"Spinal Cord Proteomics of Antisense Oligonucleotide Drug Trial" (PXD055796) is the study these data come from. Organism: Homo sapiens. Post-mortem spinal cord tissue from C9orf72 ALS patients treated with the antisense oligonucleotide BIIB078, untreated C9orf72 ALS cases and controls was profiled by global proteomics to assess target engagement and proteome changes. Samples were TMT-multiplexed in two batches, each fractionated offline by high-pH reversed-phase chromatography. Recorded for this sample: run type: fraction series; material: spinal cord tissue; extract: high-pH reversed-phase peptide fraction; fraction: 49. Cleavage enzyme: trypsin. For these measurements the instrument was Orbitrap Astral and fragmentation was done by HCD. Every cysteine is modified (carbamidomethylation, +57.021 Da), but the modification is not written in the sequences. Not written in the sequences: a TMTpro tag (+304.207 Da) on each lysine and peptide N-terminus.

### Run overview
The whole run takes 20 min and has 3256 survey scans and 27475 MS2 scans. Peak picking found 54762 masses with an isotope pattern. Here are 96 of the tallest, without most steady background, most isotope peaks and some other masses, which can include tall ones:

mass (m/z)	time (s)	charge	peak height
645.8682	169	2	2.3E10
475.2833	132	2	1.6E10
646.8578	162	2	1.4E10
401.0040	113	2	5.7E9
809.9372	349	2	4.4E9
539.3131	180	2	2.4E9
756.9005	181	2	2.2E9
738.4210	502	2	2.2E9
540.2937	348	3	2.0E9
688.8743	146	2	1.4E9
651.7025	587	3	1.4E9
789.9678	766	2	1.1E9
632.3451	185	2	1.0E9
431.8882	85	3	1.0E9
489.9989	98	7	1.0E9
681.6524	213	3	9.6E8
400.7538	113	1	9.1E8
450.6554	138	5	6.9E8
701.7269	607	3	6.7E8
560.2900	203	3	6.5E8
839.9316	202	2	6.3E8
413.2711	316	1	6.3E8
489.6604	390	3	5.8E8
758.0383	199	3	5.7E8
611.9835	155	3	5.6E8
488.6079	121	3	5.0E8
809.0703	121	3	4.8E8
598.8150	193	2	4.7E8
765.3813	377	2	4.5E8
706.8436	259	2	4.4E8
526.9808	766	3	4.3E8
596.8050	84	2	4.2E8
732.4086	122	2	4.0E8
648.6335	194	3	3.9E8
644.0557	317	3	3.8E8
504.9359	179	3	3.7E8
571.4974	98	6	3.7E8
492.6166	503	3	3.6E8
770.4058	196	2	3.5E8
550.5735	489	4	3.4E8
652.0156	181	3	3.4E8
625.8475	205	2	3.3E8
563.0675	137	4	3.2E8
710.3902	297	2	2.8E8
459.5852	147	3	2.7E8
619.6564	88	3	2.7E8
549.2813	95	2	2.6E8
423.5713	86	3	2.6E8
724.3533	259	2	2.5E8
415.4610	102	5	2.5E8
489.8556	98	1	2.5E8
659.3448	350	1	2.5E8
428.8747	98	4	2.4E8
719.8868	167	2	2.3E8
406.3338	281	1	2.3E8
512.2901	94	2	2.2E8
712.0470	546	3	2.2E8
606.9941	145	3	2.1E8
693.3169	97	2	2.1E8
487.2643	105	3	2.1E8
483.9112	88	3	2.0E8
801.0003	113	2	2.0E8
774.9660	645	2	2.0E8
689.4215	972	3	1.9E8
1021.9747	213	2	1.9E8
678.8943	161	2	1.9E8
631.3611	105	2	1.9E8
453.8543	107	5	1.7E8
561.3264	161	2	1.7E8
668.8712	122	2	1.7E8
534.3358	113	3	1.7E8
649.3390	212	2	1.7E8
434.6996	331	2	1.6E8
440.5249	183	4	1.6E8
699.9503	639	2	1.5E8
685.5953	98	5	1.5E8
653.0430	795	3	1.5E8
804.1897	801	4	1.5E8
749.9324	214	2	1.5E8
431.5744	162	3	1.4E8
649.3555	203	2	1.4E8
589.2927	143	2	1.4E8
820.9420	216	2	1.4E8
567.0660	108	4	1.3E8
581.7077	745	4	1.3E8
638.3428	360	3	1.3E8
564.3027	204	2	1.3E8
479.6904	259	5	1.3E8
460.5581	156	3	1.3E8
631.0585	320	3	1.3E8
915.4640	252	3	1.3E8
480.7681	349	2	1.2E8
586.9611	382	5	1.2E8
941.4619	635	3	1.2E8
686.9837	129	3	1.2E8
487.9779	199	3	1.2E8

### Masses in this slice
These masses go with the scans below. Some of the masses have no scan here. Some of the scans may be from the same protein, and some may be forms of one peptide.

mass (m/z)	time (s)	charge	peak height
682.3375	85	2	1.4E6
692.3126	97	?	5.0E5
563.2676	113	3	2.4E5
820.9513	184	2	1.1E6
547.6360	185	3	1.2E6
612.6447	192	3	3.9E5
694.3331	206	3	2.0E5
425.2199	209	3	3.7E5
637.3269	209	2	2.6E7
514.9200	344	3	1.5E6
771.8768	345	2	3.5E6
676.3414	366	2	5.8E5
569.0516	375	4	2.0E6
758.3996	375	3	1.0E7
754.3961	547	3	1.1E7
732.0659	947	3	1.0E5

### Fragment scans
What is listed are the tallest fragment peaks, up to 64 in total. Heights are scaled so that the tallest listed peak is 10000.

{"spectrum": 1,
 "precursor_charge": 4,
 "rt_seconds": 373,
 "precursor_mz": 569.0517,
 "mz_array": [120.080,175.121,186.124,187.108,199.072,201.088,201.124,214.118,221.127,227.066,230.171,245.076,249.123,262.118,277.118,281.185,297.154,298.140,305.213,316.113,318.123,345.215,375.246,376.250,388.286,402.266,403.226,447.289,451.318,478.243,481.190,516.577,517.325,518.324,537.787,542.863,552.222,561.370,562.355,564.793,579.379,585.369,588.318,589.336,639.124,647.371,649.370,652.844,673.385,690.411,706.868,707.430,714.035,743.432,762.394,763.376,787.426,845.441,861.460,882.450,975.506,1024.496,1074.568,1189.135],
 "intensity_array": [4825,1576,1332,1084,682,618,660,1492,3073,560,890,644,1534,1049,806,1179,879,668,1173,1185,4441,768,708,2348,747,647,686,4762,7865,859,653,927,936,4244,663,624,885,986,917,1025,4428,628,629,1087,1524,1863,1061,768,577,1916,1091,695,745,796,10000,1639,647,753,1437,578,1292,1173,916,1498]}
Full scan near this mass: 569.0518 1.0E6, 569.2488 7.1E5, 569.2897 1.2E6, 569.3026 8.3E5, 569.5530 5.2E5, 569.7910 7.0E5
Proposed sequence: AAAEDVNVTFEDQQK (secure)
Protein: Prefoldin subunit 4 (PFDN4, Q9NQP4)
Peak identities:
  120.080 imm. F
  186.124 internal VN-28
  201.088 internal AE
  201.124 internal VT
  214.118 internal VN
  221.127 internal TF-28
  227.066 internal ED-18
  245.076 internal ED
  249.123 internal TF
  277.118 internal FE
  305.213 intact tag
  316.113 internal AED
  376.250 b1
  403.226 y4-17^2
  447.289 b2
  451.318 y1
  518.324 b3
  561.370 y2-18
  562.355 y2-17
  564.793 parent-17^4
  579.379 y2
  647.371 b4
  690.411 y3-17
  706.868 y9^2
  707.430 y3
  762.394 b5
  861.460 b6
  975.506 b7
  1074.568 b8

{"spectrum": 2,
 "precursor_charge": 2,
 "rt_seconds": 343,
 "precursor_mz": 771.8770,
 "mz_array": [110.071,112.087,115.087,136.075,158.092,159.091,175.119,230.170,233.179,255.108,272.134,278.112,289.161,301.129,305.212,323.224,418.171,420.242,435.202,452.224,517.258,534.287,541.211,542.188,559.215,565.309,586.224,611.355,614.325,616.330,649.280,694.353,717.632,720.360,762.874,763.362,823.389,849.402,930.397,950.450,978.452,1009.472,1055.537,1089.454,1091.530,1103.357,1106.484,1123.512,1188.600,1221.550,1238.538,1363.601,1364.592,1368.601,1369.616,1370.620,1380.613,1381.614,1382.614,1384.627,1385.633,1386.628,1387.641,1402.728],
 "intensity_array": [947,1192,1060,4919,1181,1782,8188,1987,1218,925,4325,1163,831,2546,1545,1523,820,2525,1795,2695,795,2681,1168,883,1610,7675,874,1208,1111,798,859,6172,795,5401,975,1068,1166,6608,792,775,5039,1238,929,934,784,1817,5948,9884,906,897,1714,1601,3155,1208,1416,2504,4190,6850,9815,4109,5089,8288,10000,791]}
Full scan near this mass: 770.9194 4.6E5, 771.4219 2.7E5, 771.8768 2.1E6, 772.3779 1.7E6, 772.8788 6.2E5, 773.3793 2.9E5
Proposed sequence: DNWEELYNR (secure)
Protein: Puromycin-sensitive aminopeptidase (NPEPPS, P55786)
Peak identities:
  112.087 imm. R-17
  136.075 imm. Y
  158.092 y1-17
  159.091 imm. W
  175.119 y1
  272.134 y2-17
  278.112 internal YN
  289.161 y2
  301.129 internal NW
  305.212 intact tag
  420.242 b1
  435.202 y3-17
  452.224 y3
  517.258 b2-17
  534.287 b2
  559.215 internal NWEE
  565.309 y4
  694.353 y5
  720.360 b3
  762.874 parent-18^2
  763.362 parent-17^2
  823.389 y6
  849.402 b4
  950.450 a5
  978.452 b5
  1009.472 y7
  1091.530 b6
  1106.484 y8-17
  1123.512 y8

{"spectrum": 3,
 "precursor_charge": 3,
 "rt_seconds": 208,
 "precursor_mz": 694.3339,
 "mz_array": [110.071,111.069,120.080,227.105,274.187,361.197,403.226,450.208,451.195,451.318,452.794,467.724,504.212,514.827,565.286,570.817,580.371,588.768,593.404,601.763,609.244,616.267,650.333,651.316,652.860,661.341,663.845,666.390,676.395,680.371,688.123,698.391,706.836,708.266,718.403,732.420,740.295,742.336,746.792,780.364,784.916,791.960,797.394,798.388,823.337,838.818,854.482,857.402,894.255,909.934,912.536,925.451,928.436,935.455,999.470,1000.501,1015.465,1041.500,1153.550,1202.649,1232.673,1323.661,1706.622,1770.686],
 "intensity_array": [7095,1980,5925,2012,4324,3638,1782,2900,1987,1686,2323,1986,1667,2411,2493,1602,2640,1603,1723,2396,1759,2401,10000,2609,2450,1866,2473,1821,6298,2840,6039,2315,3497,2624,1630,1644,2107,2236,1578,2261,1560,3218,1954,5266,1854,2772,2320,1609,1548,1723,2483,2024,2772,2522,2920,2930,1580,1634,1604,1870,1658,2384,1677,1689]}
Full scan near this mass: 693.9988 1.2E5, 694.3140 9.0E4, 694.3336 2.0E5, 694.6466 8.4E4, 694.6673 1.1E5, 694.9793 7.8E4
Proposed sequence: ETDFMAFHQEHEVR selected as M+1 (secure)
Protein: SUN domain-containing protein 1 (SUN1, O94901)
Peak identities:
  110.071 imm. H
  120.080 imm. F
  274.187 y2
  403.226 y3
  467.724 y7^2
  650.333 b3
  651.316 y5-18
  706.836 y11-18^2
  780.364 y6-17
  797.394 b4
  928.436 b5
  999.470 b6

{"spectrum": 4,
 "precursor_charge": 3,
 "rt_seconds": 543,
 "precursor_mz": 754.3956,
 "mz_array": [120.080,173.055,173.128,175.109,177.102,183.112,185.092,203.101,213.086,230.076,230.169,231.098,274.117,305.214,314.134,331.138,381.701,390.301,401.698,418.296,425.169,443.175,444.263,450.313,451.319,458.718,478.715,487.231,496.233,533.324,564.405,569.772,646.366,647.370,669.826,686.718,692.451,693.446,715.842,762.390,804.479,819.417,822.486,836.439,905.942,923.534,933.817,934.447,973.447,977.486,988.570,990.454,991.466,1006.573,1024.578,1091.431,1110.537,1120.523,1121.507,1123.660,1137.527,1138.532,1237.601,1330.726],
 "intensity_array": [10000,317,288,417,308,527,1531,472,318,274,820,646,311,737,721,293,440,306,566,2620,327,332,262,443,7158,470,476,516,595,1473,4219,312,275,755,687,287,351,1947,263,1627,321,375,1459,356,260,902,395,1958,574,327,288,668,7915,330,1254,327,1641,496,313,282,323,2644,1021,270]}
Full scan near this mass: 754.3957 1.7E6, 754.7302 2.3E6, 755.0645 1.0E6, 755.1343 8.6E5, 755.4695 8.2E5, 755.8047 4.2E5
Proposed sequence: IDNDGDGFVTTEELK (secure)
Protein: Reticulocalbin-1 (RCN1, Q15293)
Peak identities:
  120.080 imm. F
  173.055 internal DG
  175.109 internal TT-28
  185.092 internal TT-18
  203.101 internal TT
  213.086 internal TE-18
  230.076 internal DN
  231.098 internal TE
  305.214 intact tag
  390.301 a1
  418.296 b1
  451.319 y1
  533.324 b2
  564.405 y2
  647.370 b3
  693.446 y3
  762.390 b4
  804.479 y4-18
  819.417 b5
  822.486 y4
  923.534 y5
  934.447 b6
  973.447 b7-18
  991.466 b7
  1006.573 y6-18
  1024.578 y6
  1110.537 a8
  1120.523 b8-18
  1121.507 b8-17
  1123.660 y7
  1138.532 b8
  1237.601 b9

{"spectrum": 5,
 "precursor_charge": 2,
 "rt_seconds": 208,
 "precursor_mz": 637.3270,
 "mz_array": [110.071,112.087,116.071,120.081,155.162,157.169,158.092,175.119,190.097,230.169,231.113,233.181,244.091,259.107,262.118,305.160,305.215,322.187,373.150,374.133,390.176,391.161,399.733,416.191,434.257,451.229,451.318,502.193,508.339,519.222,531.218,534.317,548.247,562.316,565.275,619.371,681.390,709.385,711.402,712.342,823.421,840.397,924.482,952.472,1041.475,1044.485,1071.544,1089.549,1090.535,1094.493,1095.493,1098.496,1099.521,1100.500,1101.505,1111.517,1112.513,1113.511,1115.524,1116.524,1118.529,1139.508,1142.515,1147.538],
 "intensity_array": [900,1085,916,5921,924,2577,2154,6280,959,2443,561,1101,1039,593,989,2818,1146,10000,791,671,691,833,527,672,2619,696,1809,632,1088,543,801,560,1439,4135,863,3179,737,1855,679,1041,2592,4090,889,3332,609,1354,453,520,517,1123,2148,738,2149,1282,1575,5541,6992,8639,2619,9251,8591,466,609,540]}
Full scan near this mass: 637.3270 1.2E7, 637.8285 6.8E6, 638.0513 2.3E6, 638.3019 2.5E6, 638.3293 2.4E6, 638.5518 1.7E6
Proposed sequence: EQFNEFR (secure)
Protein: Reticulocalbin-1 (RCN1, Q15293)
Peak identities:
  112.087 imm. R-17
  120.081 imm. F
  158.092 y1-17
  175.119 y1
  305.160 y2-17
  305.215 intact tag
  322.187 y2
  373.150 internal FNE-18
  390.176 internal QFN
  391.161 internal FNE
  434.257 b1
  451.229 y3
  519.222 internal QFNE
  534.317 a2
  548.247 y4-17
  562.316 b2
  565.275 y4
  681.390 a3
  709.385 b3
  712.342 y5
  823.421 b4
  840.397 y6
  952.472 b5
  1071.544 a6
  1099.521 b6

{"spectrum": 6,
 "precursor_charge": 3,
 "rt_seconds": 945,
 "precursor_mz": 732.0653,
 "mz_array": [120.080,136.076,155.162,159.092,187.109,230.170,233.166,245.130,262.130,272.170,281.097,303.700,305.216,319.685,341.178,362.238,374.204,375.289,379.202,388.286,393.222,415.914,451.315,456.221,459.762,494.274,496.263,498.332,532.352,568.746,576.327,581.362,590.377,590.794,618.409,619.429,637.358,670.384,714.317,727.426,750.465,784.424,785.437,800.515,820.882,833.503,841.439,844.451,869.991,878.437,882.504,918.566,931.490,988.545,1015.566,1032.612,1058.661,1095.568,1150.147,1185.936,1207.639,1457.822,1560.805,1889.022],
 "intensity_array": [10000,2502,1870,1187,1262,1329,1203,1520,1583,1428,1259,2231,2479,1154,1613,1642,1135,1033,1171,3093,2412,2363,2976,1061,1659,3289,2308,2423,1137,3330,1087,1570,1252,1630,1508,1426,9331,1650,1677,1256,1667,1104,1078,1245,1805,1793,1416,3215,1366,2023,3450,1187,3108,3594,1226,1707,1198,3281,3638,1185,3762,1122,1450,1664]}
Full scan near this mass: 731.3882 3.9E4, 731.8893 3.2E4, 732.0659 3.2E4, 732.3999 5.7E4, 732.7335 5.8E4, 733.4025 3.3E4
Proposed sequence: GFQFFYLPYFEK (secure)
Protein: Transmembrane protein 134 (TMEM134, Q9H6X4)
Peak identities:
  120.080 imm. F
  136.076 imm. Y
  362.238 b1
  374.204 internal YLP
  451.315 y1
  494.274 y5^2
  637.358 b3
  727.426 y3
  784.424 b4
  931.490 b5
  1207.639 b7

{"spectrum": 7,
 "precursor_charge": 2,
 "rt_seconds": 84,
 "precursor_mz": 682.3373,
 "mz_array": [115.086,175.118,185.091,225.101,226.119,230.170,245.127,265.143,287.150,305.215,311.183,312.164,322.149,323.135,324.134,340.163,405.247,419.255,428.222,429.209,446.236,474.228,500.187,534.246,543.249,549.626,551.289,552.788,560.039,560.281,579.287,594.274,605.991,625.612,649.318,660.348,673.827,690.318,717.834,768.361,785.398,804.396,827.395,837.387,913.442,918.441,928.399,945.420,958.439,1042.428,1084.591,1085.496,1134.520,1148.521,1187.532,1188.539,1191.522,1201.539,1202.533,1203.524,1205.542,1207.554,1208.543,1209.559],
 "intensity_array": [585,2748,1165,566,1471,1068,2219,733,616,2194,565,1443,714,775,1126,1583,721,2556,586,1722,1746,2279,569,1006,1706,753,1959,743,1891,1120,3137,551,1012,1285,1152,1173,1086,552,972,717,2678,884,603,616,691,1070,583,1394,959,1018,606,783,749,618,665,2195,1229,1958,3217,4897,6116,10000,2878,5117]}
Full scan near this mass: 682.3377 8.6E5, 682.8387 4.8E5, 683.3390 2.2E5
Proposed sequence: NCPQNPSSR (secure)
Protein: Catenin alpha-3 (CTNNA3, Q9UI47)
Peak identities:
  175.118 y1
  245.127 y2-17
  305.215 intact tag
  340.163 internal PQN
  419.255 b1
  428.222 y4-18
  429.209 y4-17
  446.236 y4
  543.249 y5-17
  551.289 a2
  560.281 y5
  579.287 b2
  673.827 parent-17^2
  768.361 y7-17
  785.398 y7
  804.396 b4
  918.441 b5
  928.399 y8-17
  945.420 y8
  1085.496 b7-17

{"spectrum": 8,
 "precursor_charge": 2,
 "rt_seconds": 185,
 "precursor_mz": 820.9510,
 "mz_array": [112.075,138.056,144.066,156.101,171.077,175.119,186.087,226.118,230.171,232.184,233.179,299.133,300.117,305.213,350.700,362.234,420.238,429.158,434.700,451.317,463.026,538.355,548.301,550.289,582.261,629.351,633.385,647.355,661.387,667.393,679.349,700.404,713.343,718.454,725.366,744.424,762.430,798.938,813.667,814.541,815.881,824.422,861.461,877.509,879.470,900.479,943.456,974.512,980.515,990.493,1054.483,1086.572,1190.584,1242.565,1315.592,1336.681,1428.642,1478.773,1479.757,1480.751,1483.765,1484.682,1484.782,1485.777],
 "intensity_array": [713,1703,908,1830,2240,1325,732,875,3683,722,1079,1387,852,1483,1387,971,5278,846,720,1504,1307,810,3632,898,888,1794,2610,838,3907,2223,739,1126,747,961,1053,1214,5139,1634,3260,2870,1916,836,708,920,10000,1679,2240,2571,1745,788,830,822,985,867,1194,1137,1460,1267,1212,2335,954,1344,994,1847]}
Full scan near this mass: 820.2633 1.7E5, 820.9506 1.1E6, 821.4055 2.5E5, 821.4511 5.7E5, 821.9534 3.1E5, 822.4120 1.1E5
Proposed sequence: DQLTPDESK (secure)
Protein: Reticulocalbin-1 (RCN1, Q15293)
Peak identities:
  305.213 intact tag
  420.238 b1
  429.158 internal PDES
  451.317 y1
  538.355 y2
  548.301 b2
  633.385 a3
  661.387 b3
  667.393 y3
  744.424 b4-18
  762.430 b4
  861.461 y5-18
  879.470 y5
  974.512 b6
  980.515 y6
  1190.584 b8

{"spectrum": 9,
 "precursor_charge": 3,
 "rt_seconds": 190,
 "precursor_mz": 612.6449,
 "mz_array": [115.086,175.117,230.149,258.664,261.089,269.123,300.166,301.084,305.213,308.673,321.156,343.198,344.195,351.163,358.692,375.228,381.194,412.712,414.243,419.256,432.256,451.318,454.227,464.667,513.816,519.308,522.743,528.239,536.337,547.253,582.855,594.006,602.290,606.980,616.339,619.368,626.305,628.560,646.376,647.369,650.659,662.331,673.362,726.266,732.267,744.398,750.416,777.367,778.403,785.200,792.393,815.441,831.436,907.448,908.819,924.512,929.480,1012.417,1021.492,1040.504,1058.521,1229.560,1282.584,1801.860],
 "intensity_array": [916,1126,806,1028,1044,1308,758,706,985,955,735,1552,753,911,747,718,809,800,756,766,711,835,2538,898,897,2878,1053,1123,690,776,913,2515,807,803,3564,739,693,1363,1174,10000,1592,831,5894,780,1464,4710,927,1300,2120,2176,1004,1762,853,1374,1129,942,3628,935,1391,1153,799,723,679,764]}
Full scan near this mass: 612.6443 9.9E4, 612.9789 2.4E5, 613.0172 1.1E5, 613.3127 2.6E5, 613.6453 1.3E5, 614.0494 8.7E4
Proposed sequence: VDQMEGGAAGPSASVR (secure)
Protein: SUN domain-containing protein 1 (SUN1, O94901)
Peak identities:
  175.117 y1
  261.089 internal ME
  305.213 intact tag
  308.673 y6^2
  344.195 y3-17
  414.243 y4-18
  432.256 y4
  519.308 b2
  616.339 y6
  619.368 a3
  647.369 b3
  673.362 y7
  744.398 y8
  750.416 a4
  778.403 b4
  815.441 y9
  907.448 b5
  929.480 y11
  1021.492 b7
  1040.504 y12-18
  1058.521 y12

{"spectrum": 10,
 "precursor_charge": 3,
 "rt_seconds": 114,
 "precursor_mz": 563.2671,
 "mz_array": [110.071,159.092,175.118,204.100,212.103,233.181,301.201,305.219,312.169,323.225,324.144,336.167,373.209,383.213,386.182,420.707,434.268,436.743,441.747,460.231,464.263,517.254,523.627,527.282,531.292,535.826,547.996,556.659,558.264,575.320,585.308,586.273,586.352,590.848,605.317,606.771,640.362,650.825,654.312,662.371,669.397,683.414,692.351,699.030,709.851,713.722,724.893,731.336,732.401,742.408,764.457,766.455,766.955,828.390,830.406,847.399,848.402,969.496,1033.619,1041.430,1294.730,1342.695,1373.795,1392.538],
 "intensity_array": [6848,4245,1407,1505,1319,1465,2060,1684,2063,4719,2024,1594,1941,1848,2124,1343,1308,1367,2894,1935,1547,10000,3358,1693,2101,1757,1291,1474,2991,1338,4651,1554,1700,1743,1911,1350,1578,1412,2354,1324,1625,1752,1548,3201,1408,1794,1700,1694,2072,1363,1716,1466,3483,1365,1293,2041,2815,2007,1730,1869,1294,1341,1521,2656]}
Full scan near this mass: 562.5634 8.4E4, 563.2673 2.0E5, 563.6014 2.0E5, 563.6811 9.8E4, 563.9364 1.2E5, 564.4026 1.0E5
Proposed sequence: DANENWHGMPGR (secure)
Protein: UPF0500 protein C1orf216 (C1orf216, Q8TAB5)
Peak identities:
  110.071 imm. H
  159.092 imm. W
  175.118 y1
  312.169 y3-17
  460.231 y4
  517.254 y5
  586.273 b7^2
  605.317 b3
  654.312 y6
  848.402 b5

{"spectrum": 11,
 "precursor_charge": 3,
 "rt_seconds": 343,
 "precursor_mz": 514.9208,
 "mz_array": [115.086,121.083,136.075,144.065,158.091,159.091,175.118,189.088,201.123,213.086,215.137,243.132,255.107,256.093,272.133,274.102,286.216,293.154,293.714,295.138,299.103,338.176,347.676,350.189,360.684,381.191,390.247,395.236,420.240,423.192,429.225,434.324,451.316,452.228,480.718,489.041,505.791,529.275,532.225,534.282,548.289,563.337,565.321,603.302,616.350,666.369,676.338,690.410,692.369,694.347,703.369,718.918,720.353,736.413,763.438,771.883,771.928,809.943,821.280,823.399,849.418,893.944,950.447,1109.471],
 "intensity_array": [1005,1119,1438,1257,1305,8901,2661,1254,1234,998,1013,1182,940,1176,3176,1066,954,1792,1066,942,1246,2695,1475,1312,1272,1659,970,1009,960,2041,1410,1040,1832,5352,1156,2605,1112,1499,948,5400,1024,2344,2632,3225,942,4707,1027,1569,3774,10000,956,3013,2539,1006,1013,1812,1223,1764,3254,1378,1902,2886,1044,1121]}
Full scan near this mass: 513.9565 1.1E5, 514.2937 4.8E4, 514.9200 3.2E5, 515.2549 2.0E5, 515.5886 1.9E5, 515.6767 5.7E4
The same neutral mass as scan 2, at another charge and at about the same time. Shared peaks include that scan's b1, b2, b3, b4, y1, y3, y5 and y6.
Proposed sequence: DNWEELYNR (secure)
Protein: Puromycin-sensitive aminopeptidase (NPEPPS, P55786)
Peak identities:
  136.075 imm. Y
  158.091 y1-17
  159.091 imm. W
  175.118 y1
  215.137 internal EL-28
  243.132 internal EL
  272.133 y2-17
  347.676 y5^2
  420.240 b1
  452.228 y3
  534.282 b2
  548.289 y4-17
  676.338 y5-18
  692.369 a3
  694.347 y5
  720.353 b3
  823.399 y6
  849.418 b4

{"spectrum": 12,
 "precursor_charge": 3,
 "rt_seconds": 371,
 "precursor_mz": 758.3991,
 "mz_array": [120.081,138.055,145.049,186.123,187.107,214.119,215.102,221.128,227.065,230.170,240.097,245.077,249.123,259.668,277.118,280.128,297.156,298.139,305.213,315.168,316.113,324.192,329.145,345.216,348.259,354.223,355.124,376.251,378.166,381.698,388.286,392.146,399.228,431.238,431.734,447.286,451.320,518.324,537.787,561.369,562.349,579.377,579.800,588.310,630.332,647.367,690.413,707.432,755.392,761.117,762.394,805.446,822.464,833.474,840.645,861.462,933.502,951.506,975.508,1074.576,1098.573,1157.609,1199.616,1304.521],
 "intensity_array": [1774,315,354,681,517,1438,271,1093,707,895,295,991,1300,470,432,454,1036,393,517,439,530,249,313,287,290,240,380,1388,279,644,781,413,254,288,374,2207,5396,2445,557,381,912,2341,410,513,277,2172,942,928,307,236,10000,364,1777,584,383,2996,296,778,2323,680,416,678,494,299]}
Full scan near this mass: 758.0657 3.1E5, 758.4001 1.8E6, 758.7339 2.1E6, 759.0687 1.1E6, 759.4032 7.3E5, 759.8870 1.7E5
Same neutral mass as scan 1, in a different charge state and at about the same time. Recurring here: that scan's b4, b5, b6, b7, b8, y1, y2 and y3.
Proposed sequence: AAAEDVNVTFEDQQK (secure)
Protein: Prefoldin subunit 4 (PFDN4, Q9NQP4)
Peak identities:
  120.081 imm. F
  186.123 internal VN-28
  187.107 internal DV-28
  214.119 internal VN
  215.102 internal DV
  221.128 internal TF-28
  227.065 internal ED-18
  245.077 internal ED
  249.123 internal TF
  277.118 internal FE
  297.156 internal NVT-18
  305.213 intact tag
  315.168 internal NVT
  316.113 internal AED
  329.145 internal DVN
  348.259 a1
  354.223 y3^2
  376.251 b1
  378.166 internal TFE
  392.146 internal FED
  447.286 b2
  451.320 y1
  518.324 b3
  561.369 y2-18
  562.349 y2-17
  579.377 y2
  647.367 b4
  690.413 y3-17
  707.432 y3
  762.394 b5
  822.464 y4
  861.462 b6
  933.502 y5-18
  951.506 y5
  975.508 b7
  1074.576 b8
  1098.573 y6
  1157.609 b9-18
  1199.616 y7

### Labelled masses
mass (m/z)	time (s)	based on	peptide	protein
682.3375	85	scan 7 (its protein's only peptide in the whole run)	NCPQNPSSR	CTNNA3 (rests on one peptide)
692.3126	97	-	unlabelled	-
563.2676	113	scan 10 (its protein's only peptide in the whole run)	DANENWHGMPGR	C1orf216 (rests on one peptide)
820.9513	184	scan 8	DQLTPDESK	RCN1
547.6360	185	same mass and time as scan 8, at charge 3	DQLTPDESK	RCN1
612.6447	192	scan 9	VDQMEGGAAGPSASVR	SUN1
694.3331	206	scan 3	ETDFMAFHQEHEVR selected as M+1	SUN1
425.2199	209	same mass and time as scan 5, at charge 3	EQFNEFR	RCN1
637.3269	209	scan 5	EQFNEFR	RCN1
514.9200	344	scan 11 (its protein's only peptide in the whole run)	DNWEELYNR	NPEPPS (rests on one peptide)
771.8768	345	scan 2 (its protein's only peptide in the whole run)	DNWEELYNR	NPEPPS (rests on one peptide)
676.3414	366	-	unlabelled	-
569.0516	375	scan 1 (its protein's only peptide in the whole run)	AAAEDVNVTFEDQQK	PFDN4 (rests on one peptide)
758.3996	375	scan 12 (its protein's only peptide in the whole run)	AAAEDVNVTFEDQQK	PFDN4 (rests on one peptide)
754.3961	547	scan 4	IDNDGDGFVTTEELK	RCN1
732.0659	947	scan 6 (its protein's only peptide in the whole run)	GFQFFYLPYFEK	TMEM134 (rests on one peptide)

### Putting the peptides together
- Scans 3 and 9: 2 peptides of SUN domain-containing protein 1 (SUN1, O94901). These scans cover residues 397-412 and 421-434 of its 785 residues.
- Scans 4, 5 and 8: 3 peptides of Reticulocalbin-1 (RCN1, Q15293). These scans cover residues 73-81, 91-105 and 250-256 of its 331 residues.